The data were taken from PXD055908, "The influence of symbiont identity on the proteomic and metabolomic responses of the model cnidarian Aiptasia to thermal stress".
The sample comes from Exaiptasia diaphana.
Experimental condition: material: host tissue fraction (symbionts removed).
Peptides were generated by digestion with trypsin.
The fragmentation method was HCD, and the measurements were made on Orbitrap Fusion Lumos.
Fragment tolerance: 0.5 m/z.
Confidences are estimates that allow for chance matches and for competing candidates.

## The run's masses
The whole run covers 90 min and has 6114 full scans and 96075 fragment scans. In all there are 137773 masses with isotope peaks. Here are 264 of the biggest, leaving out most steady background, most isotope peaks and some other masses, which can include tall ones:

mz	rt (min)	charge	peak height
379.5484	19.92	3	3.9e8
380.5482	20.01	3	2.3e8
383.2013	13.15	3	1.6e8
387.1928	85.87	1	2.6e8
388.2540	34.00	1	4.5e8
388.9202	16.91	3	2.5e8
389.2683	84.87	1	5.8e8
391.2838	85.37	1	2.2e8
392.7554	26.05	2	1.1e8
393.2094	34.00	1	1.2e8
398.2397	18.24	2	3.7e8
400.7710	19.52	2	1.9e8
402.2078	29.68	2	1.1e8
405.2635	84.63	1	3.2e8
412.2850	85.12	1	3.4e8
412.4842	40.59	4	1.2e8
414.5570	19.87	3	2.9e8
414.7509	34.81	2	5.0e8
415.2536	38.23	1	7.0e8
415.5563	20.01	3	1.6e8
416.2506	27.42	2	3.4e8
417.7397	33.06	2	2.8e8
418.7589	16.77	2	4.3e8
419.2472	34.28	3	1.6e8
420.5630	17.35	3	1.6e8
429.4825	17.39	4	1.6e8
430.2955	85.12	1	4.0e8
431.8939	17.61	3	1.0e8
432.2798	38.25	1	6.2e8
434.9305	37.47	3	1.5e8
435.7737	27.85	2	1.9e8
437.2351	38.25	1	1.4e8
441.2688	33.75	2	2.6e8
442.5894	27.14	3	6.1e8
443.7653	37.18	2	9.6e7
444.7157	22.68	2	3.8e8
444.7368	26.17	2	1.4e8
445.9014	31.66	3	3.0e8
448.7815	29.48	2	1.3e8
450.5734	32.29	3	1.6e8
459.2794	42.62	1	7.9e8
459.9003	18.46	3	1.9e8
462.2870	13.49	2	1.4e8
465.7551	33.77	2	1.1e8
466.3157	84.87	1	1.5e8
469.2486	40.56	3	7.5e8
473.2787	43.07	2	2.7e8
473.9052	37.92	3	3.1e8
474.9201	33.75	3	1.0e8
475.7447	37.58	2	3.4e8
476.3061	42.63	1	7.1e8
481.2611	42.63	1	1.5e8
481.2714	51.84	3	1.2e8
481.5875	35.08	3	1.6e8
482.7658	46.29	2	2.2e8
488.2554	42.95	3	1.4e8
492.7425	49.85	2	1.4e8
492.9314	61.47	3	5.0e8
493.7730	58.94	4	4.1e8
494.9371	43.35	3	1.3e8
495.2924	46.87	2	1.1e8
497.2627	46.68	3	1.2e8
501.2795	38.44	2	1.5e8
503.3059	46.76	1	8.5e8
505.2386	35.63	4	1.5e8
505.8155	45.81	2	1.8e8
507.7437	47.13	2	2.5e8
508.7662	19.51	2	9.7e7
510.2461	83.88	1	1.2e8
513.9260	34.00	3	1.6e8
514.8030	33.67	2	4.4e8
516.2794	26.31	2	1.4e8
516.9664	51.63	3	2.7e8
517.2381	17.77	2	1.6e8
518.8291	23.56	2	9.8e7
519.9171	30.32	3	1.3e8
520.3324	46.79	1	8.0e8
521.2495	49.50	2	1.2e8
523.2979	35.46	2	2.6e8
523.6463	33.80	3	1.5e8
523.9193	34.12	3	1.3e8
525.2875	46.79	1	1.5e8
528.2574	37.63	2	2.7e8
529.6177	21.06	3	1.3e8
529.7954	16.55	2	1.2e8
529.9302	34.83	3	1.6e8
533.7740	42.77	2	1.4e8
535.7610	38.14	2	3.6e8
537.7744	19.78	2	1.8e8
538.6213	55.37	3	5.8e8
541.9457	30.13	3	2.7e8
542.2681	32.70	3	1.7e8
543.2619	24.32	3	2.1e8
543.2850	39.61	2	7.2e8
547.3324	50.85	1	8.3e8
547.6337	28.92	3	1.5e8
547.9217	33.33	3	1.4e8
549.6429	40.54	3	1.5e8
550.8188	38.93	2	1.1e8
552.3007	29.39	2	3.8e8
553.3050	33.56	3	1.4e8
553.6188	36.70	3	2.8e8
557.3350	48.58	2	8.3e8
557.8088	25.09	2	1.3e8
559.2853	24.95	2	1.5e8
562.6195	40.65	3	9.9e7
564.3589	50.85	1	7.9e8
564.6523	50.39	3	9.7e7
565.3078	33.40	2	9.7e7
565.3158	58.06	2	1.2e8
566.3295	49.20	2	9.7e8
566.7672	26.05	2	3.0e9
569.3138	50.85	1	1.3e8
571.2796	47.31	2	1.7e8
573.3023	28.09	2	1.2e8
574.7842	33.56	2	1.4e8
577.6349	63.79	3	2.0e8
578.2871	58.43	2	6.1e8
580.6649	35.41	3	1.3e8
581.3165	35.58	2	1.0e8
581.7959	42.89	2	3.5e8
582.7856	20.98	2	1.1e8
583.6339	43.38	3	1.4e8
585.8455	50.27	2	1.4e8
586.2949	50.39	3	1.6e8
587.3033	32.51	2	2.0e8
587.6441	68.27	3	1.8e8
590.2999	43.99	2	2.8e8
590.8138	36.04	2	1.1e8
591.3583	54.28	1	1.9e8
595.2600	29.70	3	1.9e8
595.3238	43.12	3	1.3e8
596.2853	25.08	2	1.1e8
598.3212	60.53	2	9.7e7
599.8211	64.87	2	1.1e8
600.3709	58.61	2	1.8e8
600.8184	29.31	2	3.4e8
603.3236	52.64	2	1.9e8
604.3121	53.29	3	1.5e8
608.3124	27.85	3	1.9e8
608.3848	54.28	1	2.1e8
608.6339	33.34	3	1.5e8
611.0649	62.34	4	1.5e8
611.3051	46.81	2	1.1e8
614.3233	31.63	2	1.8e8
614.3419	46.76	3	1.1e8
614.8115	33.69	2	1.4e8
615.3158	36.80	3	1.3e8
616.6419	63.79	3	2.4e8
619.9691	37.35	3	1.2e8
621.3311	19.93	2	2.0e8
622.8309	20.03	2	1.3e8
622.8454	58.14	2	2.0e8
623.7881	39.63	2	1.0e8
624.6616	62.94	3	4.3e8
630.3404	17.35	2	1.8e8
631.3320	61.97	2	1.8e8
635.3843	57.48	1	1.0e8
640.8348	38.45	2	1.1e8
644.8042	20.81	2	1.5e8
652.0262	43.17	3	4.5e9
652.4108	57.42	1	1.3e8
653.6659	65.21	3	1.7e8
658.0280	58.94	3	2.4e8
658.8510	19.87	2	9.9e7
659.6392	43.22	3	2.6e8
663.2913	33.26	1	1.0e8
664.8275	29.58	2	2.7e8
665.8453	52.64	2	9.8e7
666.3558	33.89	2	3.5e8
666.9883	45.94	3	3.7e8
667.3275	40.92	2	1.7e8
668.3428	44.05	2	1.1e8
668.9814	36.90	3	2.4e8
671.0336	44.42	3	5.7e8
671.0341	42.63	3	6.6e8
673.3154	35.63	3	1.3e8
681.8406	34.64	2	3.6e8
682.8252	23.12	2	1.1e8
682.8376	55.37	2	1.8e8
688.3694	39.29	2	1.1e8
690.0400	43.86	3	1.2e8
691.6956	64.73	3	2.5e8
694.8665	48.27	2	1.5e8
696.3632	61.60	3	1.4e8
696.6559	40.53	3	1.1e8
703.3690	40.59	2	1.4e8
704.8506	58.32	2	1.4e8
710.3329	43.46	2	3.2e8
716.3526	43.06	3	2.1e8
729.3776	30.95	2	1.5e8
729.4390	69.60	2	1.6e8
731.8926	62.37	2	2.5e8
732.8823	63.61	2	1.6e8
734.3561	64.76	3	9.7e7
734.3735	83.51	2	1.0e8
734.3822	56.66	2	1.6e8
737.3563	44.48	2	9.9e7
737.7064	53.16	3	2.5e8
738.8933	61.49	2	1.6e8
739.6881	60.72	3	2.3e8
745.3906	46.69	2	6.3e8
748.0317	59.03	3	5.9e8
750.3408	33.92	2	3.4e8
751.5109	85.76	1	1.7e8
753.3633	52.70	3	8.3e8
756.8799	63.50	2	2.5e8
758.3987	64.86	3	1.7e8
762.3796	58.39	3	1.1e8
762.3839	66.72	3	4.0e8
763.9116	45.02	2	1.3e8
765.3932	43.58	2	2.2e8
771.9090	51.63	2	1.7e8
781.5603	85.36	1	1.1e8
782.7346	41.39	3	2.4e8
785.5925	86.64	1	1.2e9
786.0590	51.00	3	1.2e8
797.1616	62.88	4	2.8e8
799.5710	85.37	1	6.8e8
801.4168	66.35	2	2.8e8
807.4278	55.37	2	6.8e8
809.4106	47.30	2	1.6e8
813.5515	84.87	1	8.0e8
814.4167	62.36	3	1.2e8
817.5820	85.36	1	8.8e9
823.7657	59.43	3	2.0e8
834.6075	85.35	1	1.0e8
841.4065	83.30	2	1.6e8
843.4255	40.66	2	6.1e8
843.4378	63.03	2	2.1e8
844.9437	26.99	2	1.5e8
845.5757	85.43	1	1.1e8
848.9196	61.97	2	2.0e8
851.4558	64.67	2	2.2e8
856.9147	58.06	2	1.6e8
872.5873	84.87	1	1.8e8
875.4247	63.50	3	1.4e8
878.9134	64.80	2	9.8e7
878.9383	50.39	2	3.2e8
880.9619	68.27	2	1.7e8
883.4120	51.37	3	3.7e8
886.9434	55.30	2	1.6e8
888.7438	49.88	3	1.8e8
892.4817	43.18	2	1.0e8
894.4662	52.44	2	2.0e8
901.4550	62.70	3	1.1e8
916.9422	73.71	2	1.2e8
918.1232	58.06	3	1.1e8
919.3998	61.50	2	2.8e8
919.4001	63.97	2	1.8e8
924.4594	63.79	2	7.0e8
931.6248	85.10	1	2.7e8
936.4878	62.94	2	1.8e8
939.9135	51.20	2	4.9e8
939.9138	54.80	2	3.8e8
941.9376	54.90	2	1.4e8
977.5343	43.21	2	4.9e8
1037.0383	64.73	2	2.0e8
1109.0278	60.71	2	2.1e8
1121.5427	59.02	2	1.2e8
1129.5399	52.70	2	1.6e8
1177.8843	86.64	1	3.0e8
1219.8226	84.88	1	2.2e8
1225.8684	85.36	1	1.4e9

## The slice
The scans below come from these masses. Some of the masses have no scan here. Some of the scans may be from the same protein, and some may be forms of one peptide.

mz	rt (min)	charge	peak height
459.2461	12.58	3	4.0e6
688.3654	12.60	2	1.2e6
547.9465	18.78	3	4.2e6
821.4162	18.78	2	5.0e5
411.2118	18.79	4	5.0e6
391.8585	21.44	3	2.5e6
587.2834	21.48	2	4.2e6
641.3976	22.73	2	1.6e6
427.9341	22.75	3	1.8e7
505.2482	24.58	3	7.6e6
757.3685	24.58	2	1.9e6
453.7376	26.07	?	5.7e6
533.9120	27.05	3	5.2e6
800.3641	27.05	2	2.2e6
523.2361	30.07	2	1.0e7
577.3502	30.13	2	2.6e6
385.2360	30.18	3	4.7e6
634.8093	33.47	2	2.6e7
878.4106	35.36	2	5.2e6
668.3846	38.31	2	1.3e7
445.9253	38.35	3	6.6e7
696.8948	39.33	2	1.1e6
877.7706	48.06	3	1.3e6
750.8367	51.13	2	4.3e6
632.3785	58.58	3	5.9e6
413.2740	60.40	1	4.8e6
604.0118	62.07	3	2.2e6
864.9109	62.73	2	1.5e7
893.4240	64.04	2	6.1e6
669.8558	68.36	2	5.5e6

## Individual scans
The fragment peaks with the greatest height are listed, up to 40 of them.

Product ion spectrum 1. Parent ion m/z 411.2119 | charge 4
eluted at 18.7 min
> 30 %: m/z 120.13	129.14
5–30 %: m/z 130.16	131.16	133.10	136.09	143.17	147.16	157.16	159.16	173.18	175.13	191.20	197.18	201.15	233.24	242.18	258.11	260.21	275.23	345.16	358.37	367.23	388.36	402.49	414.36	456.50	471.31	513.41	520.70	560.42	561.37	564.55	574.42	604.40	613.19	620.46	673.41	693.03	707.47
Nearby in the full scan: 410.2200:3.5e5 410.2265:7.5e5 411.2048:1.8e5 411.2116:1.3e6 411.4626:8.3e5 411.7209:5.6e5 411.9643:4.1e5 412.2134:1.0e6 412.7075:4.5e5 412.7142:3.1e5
Fragment matches: 129.14 y1-H2O | 147.16 y1 | 159.16 b2 | 258.11 b3 | 275.23 y2 | 388.36 y3 | 520.70 y9++ | 564.55 y10++ | 574.42 y5 | 613.19 y11++ | 693.03 y12++
Interpretation: TGVC[Carbamidomethyl]PSHESLGELKK [99%]

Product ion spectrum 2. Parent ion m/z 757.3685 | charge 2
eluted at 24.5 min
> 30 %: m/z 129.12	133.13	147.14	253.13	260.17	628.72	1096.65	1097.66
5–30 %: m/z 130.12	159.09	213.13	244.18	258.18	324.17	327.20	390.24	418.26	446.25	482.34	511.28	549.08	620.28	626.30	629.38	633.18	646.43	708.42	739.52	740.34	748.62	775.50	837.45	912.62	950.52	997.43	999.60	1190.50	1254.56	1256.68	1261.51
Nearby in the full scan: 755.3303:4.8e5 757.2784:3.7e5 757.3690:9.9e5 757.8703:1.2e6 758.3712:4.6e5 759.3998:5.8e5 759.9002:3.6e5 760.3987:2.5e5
Against scan 1, this peptide measures about 128.10 Da lighter. The peaks in common include scan 1's b2, b3 and y1. Shifted by that mass, divided by the ion's charge: that scan's y3 to 260.17 (y2 here), y5 to 446.25 (y4 here), y11++ to 549.08 (y10++ here), y12++ to 628.72 (y11++ here).
Fragment matches: 129.12 y1-H2O | 147.14 y1 | 159.09 b2 | 258.18 b3 | 260.17 y2 | 390.24 a4 | 418.26 b4 | 446.25 y4 | 549.08 y10++ | 628.72 y11++ | 646.43 y6 | 748.62 precursor-H2O++ | 775.50 y7 | 912.62 y8 | 999.60 y9 | 1096.65 y10 | 1097.66 y10 isotope | 1254.56 b12 | 1256.68 y11
Interpretation: TGVC[Carbamidomethyl]PSHESLGELK [99%]

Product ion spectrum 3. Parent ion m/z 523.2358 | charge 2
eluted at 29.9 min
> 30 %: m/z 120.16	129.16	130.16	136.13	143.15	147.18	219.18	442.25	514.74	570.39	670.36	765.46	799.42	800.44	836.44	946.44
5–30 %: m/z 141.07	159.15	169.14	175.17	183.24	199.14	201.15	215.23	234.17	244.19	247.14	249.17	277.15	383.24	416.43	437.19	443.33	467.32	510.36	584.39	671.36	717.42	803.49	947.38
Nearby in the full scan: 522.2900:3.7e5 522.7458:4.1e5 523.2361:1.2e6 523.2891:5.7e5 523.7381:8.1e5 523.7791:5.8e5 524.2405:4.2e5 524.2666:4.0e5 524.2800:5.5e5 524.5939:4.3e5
Fragment matches: 120.16 immonium F | 129.16 y1-H2O | 147.18 y1 | 219.18 a2 | 234.17 y2 | 247.14 b2 | 510.36 y4 | 670.36 y5 | 671.36 y5 isotope | 799.42 y6 | 800.44 y6 isotope | 946.44 y7 | 947.38 y7 isotope
Interpretation: VFEC[Carbamidomethyl]FESK [98%]

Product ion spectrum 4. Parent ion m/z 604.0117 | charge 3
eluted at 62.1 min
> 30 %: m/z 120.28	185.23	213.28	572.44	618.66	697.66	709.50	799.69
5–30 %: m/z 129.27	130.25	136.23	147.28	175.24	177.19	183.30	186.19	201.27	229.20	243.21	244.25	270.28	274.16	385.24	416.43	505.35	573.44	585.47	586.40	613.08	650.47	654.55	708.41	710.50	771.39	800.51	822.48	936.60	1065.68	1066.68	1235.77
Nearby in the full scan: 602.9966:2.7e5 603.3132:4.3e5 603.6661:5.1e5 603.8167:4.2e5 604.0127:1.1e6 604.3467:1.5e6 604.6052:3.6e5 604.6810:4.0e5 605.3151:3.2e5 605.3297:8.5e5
Fragment matches: 120.28 immonium F | 147.28 y1 | 185.23 a2 | 213.28 b2 | 229.20 y2-NH3 | 270.28 b3 | 416.43 y4 | 572.44 y6 | 618.66 y12++ | 697.66 y14++ | 709.50 y7 | 710.50 y7 isotope | 771.39 y15++ | 799.69 y16++ | 822.48 y8 | 936.60 y9 | 1065.68 y10 | 1066.68 y10 isotope | 1235.77 y12
Interpretation: LVGFSAGLENLHGVLGVK [99%]

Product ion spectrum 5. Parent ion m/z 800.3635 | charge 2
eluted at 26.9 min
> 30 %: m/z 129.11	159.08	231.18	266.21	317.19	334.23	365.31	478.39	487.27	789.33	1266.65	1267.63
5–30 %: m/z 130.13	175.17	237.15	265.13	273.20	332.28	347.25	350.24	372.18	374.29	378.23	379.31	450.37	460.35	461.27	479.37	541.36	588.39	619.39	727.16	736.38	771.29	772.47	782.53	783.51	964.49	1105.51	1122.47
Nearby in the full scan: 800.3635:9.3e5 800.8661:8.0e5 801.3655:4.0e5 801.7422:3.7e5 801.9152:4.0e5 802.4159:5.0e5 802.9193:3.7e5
Fragment matches: 159.08 immonium W | 266.21 b2 | 317.19 y2-NH3 | 334.23 y2 | 347.25 b3-H2O | 365.31 b3 | 450.37 a4 | 460.35 b4-H2O | 478.39 b4 | 479.37 b4 isotope | 619.39 y5-NH3 | 736.38 y12++ | 964.49 b8 | 1105.51 y9-NH3 | 1122.47 y9 | 1266.65 b11 | 1267.63 b11 isotope
Interpretation: KHVLPNC[Carbamidomethyl]DTSNWE [99%]

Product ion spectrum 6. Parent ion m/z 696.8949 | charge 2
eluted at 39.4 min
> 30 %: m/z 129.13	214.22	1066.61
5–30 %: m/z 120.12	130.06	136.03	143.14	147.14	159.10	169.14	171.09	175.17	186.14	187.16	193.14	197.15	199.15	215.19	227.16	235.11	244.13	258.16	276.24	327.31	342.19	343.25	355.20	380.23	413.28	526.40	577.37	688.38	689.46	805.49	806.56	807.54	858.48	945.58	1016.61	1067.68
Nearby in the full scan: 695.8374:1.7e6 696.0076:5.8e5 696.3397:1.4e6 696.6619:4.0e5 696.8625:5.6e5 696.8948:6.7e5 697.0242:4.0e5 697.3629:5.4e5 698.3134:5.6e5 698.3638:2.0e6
Fragment matches: 129.13 a1 | 147.14 y1 | 186.14 a2 | 214.22 b2 | 258.16 y2-H2O | 276.24 y2 | 327.31 b3 | 413.28 y3 | 526.40 y4 | 1066.61 y9 | 1067.68 y9 isotope
Interpretation: [Carbamidomethyl]-VGIGEQLILHEK [70%]

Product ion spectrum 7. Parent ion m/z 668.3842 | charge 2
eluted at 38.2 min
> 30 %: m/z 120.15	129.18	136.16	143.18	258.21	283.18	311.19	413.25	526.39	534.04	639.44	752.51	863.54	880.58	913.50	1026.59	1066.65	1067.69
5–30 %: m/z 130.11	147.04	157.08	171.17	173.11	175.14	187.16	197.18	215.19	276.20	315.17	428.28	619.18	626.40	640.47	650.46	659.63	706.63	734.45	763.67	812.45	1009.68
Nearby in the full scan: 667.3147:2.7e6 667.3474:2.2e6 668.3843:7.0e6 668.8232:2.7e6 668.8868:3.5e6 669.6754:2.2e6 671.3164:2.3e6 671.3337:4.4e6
Fragment matches: 129.18 a2 | 147.04 y1 | 157.08 b2 | 258.21 y2-H2O | 276.20 y2 | 413.25 y3 | 428.28 a5 | 526.39 y4 | 534.04 y9++ | 619.18 y11++ | 639.44 y5 | 659.63 precursor-H2O++ | 734.45 y6-H2O | 752.51 y6 | 880.58 y7 | 1009.68 y8 | 1066.65 y9 | 1067.69 y9 isotope
Interpretation: VGIGEQLILHEK [99%]

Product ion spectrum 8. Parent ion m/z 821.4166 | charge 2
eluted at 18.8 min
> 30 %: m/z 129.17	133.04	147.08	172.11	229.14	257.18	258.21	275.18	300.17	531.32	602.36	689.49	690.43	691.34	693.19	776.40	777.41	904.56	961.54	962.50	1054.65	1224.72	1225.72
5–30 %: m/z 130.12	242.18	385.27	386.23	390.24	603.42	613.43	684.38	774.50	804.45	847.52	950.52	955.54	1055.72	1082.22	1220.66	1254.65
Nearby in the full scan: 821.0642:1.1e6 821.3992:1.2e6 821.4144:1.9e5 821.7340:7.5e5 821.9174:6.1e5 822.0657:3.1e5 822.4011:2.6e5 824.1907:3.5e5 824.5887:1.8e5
The same neutral mass as scan 1, at another charge and at about the same time. Recurring here: scan 1's b3, y1, y2 and y12++.
Fragment matches: 129.17 y1-H2O | 147.08 y1 | 257.18 y2-H2O | 258.21 b3 | 275.18 y2 | 390.24 a4 | 602.36 b6 | 693.19 y12++ | 774.50 y7 | 955.54 b9 | 1224.72 y11 | 1225.72 y11 isotope | 1254.65 b12
Interpretation: TGVC[Carbamidomethyl]PSHESLGELKK [99%]

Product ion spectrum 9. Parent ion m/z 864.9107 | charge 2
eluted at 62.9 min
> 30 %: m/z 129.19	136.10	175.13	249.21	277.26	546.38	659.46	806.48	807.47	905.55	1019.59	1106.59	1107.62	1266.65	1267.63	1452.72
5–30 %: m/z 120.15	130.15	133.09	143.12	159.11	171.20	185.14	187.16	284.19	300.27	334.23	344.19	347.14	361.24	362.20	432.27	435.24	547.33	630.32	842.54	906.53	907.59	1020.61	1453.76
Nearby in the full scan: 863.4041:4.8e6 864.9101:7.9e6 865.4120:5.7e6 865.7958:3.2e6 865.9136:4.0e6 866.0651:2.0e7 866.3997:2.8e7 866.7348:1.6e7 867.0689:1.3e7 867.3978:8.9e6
Fragment matches: 120.15 immonium F | 159.11 immonium W | 175.13 y1 | 249.21 a2 | 277.26 b2 | 334.23 b3 | 344.19 y2-NH3 | 361.24 y2 | 432.27 y3 | 435.24 a4 | 546.38 y4 | 547.33 y4 isotope | 659.46 y5 | 806.48 y6 | 807.47 y6 isotope | 905.55 y7 | 906.53 y7 isotope | 1019.59 y8 | 1020.61 y8 isotope | 1106.59 y9 | 1107.62 y9 isotope | 1266.65 y10 | 1267.63 y10 isotope | 1452.72 y12 | 1453.76 y12 isotope
Interpretation: YLGEC[Carbamidomethyl]SNVFINAWR [99%]

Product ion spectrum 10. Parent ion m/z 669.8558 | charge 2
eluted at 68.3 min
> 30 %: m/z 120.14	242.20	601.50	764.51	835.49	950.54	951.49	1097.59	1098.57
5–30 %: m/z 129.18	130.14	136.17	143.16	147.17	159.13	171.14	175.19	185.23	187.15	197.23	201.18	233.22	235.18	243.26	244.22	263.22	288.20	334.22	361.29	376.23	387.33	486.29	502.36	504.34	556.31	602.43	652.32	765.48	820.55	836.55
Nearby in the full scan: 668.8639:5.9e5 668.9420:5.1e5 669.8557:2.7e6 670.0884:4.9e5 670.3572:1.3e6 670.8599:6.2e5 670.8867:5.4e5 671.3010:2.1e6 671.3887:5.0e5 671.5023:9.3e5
Fragment matches: 120.14 immonium F | 129.18 b2 | 136.17 immonium Y | 175.19 y1 | 242.20 b3 | 288.20 y2 | 361.29 a4 | 387.33 y3 | 486.29 b5-H2O | 502.36 y4 | 504.34 b5 | 601.50 y5 | 602.43 y5 isotope | 764.51 y6 | 765.48 y6 isotope | 820.55 b8-NH3 | 835.49 y7 | 836.55 y7 isotope | 950.54 y8 | 951.49 y8 isotope | 1097.59 y9 | 1098.57 y9 isotope
Interpretation: AGLFDAYVDVLR [99%]

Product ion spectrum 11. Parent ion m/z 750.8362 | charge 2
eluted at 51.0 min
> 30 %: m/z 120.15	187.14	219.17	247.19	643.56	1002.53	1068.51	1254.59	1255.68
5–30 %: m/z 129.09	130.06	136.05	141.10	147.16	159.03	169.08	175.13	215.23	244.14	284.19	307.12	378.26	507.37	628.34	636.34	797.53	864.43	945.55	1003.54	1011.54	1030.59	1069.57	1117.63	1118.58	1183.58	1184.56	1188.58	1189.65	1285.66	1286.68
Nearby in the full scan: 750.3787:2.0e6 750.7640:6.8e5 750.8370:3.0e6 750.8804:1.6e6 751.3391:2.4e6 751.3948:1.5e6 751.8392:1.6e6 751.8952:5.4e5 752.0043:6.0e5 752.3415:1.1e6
Fragment matches: 129.09 y1-H2O | 147.16 y1 | 219.17 a2 | 247.19 b2 | 307.12 y2 | 378.26 y3 | 507.37 y4 | 636.34 y5 | 864.43 y7 | 1011.54 y8 | 1068.51 y9 | 1069.57 y9 isotope | 1183.58 y10 | 1184.56 y10 isotope | 1254.59 y11 | 1255.68 y11 isotope
Interpretation: FVADGFLDEEAC[Carbamidomethyl]K [99%]

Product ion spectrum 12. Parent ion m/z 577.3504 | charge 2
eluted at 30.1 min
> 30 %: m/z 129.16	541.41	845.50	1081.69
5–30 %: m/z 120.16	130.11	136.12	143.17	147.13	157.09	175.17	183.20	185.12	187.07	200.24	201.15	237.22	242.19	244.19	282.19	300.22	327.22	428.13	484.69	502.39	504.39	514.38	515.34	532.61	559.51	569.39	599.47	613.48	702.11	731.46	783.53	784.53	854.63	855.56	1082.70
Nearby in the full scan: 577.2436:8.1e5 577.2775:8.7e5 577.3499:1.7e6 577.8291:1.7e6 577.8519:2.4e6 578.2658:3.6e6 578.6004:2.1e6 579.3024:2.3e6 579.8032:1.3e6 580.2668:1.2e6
Fragment matches: 129.16 y1-H2O | 147.13 y1 | 187.07 b2 | 244.19 y2 | 282.19 b3-H2O | 300.22 b3 | 428.13 b5 or y9++ | 504.39 b11++ | 514.38 y5 | 541.41 b6 | 613.48 y6 | 783.53 y8 | 784.53 y8 isotope | 854.63 y9 | 855.56 y9 isotope | 1082.70 y11
Interpretation: ADLAGLVAAKPK [99%]

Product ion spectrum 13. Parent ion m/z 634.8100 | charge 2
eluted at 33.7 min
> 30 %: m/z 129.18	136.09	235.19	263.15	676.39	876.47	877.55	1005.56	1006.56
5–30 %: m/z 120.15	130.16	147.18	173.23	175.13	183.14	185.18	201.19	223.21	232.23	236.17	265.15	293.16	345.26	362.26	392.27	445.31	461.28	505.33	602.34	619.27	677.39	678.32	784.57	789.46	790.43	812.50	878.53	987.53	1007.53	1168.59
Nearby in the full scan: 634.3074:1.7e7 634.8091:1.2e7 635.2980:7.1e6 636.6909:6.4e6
Fragment matches: 136.09 immonium Y | 175.13 y1 | 232.23 y2 | 235.19 a2 | 263.15 b2 | 345.26 y3 | 392.27 b3 | 461.28 b4-H2O | 505.33 y4 | 602.34 y5-NH3 | 619.27 y5 | 676.39 y6 | 677.39 y6 isotope | 789.46 y7 | 790.43 y7 isotope | 876.47 y8 | 877.55 y8 isotope | 987.53 y9-H2O | 1005.56 y9 | 1006.56 y9 isotope | 1168.59 y10
Interpretation: VYESLGNC[Carbamidomethyl]LGR with an M+1 precursor [99%]

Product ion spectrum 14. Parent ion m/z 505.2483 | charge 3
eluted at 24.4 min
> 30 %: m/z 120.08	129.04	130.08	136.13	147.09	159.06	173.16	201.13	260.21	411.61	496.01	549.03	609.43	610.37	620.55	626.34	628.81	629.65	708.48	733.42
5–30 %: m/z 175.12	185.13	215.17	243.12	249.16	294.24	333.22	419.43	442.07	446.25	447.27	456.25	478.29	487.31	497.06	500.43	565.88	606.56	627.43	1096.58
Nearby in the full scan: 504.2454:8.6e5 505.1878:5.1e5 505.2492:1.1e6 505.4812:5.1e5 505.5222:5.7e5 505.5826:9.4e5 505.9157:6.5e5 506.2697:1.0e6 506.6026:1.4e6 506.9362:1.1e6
Same neutral mass as scan 2, in a different charge state and at about the same time. Recurring here: that scan's b2, y1, y2, y4, y10, y10++ and y11++.
Fragment matches: 129.04 y1-H2O | 147.09 y1 | 159.06 b2 | 243.12 y2-NH3 | 260.21 y2 | 446.25 y4 | 478.29 b9++ | 487.31 a5 | 500.43 y9++ | 549.03 y10++ | 628.81 y11++ | 1096.58 y10
Interpretation: TGVC[Carbamidomethyl]PSHESLGELK [99%]

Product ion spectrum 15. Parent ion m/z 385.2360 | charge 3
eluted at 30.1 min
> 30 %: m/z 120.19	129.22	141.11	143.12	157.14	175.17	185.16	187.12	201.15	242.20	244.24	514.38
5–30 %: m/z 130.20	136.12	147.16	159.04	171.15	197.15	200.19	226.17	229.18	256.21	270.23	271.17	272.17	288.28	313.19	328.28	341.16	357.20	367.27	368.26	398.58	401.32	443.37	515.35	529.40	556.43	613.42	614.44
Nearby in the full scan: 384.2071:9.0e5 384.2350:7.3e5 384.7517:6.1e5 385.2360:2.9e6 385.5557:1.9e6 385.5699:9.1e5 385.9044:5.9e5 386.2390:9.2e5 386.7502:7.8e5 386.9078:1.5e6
The same neutral mass as scan 12, in a different charge state and at about the same time. Recurring here: scan 12's b2, y1, y2, y5 and y6.
Fragment matches: 129.22 y1-H2O | 147.16 y1 | 159.04 a2 | 187.12 b2 | 226.17 y2-H2O | 244.24 y2 | 271.17 b6++ | 443.37 y4 | 514.38 y5 | 515.35 y5 isotope | 613.42 y6
Interpretation: ADLAGLVAAKPK [99%]

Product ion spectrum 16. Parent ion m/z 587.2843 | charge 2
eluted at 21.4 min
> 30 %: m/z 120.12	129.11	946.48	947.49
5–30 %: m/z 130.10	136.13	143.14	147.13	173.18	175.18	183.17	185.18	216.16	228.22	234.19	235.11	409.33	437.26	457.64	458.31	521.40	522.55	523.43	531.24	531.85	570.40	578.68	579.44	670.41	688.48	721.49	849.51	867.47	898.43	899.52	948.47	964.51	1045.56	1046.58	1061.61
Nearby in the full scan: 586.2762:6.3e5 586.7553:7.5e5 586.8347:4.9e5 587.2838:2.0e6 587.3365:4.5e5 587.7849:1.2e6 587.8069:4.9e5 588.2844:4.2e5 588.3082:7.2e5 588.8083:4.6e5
Against scan 3, this peptide measures about 128.10 Da heavier. Recurring here: scan 3's y1, y2, y5 and y7.
Fragment matches: 120.12 immonium F | 129.11 y1-H2O | 147.13 y1 | 216.16 y2-H2O | 228.22 b2 | 234.19 y2 | 523.43 y8++ | 670.41 y5 | 946.48 y7 | 947.49 y7 isotope | 1045.56 y8 | 1046.58 y8 isotope
Interpretation: KVFEC[Carbamidomethyl]FESK [99%]

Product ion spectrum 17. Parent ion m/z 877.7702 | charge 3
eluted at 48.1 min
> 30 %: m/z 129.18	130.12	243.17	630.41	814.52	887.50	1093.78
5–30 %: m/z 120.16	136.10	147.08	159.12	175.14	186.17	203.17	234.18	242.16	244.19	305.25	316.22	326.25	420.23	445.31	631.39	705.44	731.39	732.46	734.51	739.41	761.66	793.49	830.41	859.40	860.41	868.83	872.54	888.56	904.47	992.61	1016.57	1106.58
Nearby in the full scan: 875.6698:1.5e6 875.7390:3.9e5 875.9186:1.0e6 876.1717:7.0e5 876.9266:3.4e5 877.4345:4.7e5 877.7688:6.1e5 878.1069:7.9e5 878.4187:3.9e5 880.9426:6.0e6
Fragment matches: 120.16 immonium F | 129.18 y1-H2O | 147.08 y1 | 159.12 b4++ | 175.14 a2 | 203.17 b2 | 234.18 y2 | 242.16 b3-H2O | 305.25 y3 | 420.23 y4 | 445.31 b5 | 630.41 y6 | 631.39 y6 isotope | 731.39 y7 | 734.51 b14++ | 761.66 y14++ | 830.41 y8 | 872.54 b16++ | 887.50 y9 | 888.56 y9 isotope | 1016.57 y10 | 1093.78 y20++
Interpretation: TTGGKPFAFSDKETFEGVTPIDASK with an M+1 precursor [99%]

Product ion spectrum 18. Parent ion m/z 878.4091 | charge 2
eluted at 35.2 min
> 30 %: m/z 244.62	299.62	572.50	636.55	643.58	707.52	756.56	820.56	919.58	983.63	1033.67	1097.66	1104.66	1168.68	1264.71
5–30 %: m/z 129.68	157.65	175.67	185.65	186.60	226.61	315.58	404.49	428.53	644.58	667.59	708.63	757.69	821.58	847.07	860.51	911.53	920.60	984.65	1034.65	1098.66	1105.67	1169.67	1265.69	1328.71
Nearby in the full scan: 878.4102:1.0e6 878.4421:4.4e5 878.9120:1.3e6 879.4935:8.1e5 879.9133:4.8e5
Fragment matches: 636.55 y5 | 707.52 y6 | 708.63 y6 isotope | 820.56 y7 | 821.58 y7 isotope | 983.63 y8 | 984.65 y8 isotope | 1097.66 y9 | 1098.66 y9 isotope | 1168.68 y10 | 1169.67 y10 isotope | 1328.71 y11
Interpretation: IANEC[Carbamidomethyl]ANYIASNM[Oxidation]IR [99%]

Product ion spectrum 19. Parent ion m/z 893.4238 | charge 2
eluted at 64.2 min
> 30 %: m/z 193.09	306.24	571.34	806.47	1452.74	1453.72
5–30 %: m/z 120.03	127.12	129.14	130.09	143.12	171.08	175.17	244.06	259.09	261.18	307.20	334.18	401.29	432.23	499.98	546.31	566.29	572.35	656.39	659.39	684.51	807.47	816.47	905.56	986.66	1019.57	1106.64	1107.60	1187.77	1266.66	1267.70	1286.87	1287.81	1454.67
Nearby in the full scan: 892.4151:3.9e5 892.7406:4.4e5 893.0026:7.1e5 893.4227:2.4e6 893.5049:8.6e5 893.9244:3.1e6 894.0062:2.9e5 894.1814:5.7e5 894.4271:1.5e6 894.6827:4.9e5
Relative to scan 9, this peptide measures about 57.03 Da heavier. Recurring here: scan 9's y4, y5, y6, y7, y8, y9, y10 and y12. Shifted by that mass: that scan's b2 to 334.18.
Fragment matches: 120.03 immonium F | 175.17 y1 | 193.09 a1 | 306.24 a2 | 334.18 b2 | 432.23 y3 | 546.31 y4 | 659.39 y5 | 806.47 y6 | 807.47 y6 isotope | 905.56 y7 | 1019.57 y8 | 1106.64 y9 | 1107.60 y9 isotope | 1266.66 y10 | 1267.70 y10 isotope | 1452.74 y12 | 1453.72 y12 isotope
Interpretation: [Carbamidomethyl]-YLGEC[Carbamidomethyl]SNVFINAWR [55%]

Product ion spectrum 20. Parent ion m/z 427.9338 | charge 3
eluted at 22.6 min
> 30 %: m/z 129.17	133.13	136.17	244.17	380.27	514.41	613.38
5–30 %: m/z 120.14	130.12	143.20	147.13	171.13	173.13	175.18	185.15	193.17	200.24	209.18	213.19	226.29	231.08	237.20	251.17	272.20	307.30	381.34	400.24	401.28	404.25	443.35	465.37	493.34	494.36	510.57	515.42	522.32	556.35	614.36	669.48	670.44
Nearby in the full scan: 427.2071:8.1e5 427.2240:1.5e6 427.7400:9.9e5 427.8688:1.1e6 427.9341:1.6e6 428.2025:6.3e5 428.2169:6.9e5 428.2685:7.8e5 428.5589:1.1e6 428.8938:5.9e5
Relative to scan 12, the neutral mass is about 128.09 Da heavier. The peaks in common include scan 12's y1, y2, y5 and y6. Moved by the same mass: that scan's b6 to 669.48 (b7 here).
Fragment matches: 129.17 y1-H2O | 147.13 y1 | 200.24 b2 | 244.17 y2 | 307.30 y6++ | 400.24 a4 | 443.35 y4 | 514.41 y5 | 515.42 y5 isotope | 556.35 b6 | 613.38 y6 | 614.36 y6 isotope | 669.48 b7 | 670.44 b7 isotope
Interpretation: KADLAGLVAAKPK [99%]

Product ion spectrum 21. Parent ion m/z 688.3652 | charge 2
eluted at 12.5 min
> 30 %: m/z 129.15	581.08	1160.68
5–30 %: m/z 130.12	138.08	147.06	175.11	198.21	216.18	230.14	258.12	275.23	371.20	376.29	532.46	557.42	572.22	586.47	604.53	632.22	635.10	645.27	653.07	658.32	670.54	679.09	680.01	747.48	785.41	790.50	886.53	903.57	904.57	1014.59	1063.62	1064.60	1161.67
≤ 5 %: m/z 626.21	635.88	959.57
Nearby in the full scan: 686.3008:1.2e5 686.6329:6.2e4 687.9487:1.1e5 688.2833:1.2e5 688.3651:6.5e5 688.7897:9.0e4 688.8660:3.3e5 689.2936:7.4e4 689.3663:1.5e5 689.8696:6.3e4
Fragment matches: 129.15 y1-H2O | 147.06 y1 | 198.21 b2-H2O | 216.18 b2 | 258.12 y2-NH3 | 275.23 y2 | 376.29 y3 | 532.46 y9++ | 581.08 y10++ | 604.53 y5 | 679.09 precursor-H2O++ | 790.50 y7 | 886.53 y8-NH3 | 903.57 y8 | 904.57 y8 isotope | 1063.62 y9 | 1064.60 y9 isotope | 1160.68 y10 | 1161.67 y10 isotope
Interpretation: SKPC[Carbamidomethyl]LGEEVTKK [99%]

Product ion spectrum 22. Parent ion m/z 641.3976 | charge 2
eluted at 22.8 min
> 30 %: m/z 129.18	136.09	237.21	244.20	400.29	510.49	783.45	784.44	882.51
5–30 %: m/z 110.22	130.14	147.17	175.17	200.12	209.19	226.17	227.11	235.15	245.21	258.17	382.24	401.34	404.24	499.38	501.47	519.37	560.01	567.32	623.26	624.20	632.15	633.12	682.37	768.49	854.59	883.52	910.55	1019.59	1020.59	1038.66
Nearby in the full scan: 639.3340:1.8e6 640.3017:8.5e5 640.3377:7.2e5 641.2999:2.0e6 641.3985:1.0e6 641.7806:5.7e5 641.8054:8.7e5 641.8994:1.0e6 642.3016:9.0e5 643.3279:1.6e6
The same neutral mass as scan 20, in a different charge state and at about the same time. The peaks in common include that scan's b2, y1 and y2.
Fragment matches: 129.18 y1-H2O | 147.17 y1 | 200.12 b2 | 226.17 y2-H2O | 244.20 y2 | 400.29 a4 | 499.38 b5 | 768.49 b8 | 783.45 y8 | 784.44 y8 isotope | 854.59 y9 | 910.55 b10 | 1038.66 b11
Interpretation: KADLAGLVAAKPK [99%]

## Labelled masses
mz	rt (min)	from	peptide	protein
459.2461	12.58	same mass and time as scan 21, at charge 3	SKPC[Carbamidomethyl]LGEEVTKK	Uncharacterized protein (A0A913XSL4)
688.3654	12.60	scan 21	SKPC[Carbamidomethyl]LGEEVTKK	Uncharacterized protein (A0A913XSL4)
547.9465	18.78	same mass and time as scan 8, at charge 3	TGVC[Carbamidomethyl]PSHESLGELKK	Uncharacterized protein (A0A913XSL4)
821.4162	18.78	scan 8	TGVC[Carbamidomethyl]PSHESLGELKK	Uncharacterized protein (A0A913XSL4)
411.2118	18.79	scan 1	TGVC[Carbamidomethyl]PSHESLGELKK	Uncharacterized protein (A0A913XSL4)
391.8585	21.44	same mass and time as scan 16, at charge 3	KVFEC[Carbamidomethyl]FESK	Uncharacterized protein (A0A913XSL4)
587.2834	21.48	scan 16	KVFEC[Carbamidomethyl]FESK	Uncharacterized protein (A0A913XSL4)
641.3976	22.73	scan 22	KADLAGLVAAKPK	Uncharacterized protein (A0A913XSL4)
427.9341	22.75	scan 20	KADLAGLVAAKPK	Uncharacterized protein (A0A913XSL4)
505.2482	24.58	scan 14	TGVC[Carbamidomethyl]PSHESLGELK	Uncharacterized protein (A0A913XSL4)
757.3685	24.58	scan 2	TGVC[Carbamidomethyl]PSHESLGELK	Uncharacterized protein (A0A913XSL4)
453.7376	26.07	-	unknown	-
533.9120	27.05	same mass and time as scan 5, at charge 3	KHVLPNC[Carbamidomethyl]DTSNWE	Uncharacterized protein (A0A913XSL4)
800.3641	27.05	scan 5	KHVLPNC[Carbamidomethyl]DTSNWE	Uncharacterized protein (A0A913XSL4)
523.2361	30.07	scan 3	VFEC[Carbamidomethyl]FESK	Uncharacterized protein (A0A913XSL4)
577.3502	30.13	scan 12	ADLAGLVAAKPK	Uncharacterized protein (A0A913XSL4)
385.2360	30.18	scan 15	ADLAGLVAAKPK	Uncharacterized protein (A0A913XSL4)
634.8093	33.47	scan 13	VYESLGNC[Carbamidomethyl]LGR with an M+1 precursor	Uncharacterized protein (A0A913XSL4)
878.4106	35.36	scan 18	IANEC[Carbamidomethyl]ANYIASNM[Oxidation]IR	Uncharacterized protein (A0A913XSL4)
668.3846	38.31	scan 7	VGIGEQLILHEK	Uncharacterized protein (A0A913XSL4)
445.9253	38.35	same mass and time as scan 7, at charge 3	VGIGEQLILHEK	Uncharacterized protein (A0A913XSL4)
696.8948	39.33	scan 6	[Carbamidomethyl]-VGIGEQLILHEK (uncertain)	Uncharacterized protein (A0A913XSL4), if the peptide is right
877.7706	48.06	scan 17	TTGGKPFAFSDKETFEGVTPIDASK with an M+1 precursor	procollagen-proline 3-dioxygenase (A0A913XK38)
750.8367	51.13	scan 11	FVADGFLDEEAC[Carbamidomethyl]K	procollagen-proline 3-dioxygenase (A0A913XK38)
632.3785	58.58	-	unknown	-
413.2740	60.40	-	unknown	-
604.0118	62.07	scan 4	LVGFSAGLENLHGVLGVK	procollagen-proline 3-dioxygenase (A0A913XK38)
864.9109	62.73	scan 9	YLGEC[Carbamidomethyl]SNVFINAWR	Uncharacterized protein (A0A913XSL4)
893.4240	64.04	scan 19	[Carbamidomethyl]-YLGEC[Carbamidomethyl]SNVFINAWR (uncertain)	Uncharacterized protein (A0A913XSL4), if the peptide is right
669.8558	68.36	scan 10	AGLFDAYVDVLR	procollagen-proline 3-dioxygenase (A0A913XK38)

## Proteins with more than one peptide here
- Scans 1, 2, 3, 5, 7, 8, 9, 12, 13, 14, 15, 16, 18, 20, 21 and 22: 12 peptides of Uncharacterized protein (A0A913XSL4). These scans cover residues 28-41, 56-66, 81-107, 120-132, 138-152, 156-175 and 205-217 of its 217 residues. Scans 6 and 19 may belong here too.
- Scans 4, 10, 11 and 17: 4 peptides of procollagen-proline 3-dioxygenase (A0A913XK38). These scans cover residues 256-267, 455-467, 488-512 and 638-655 of its 708 residues.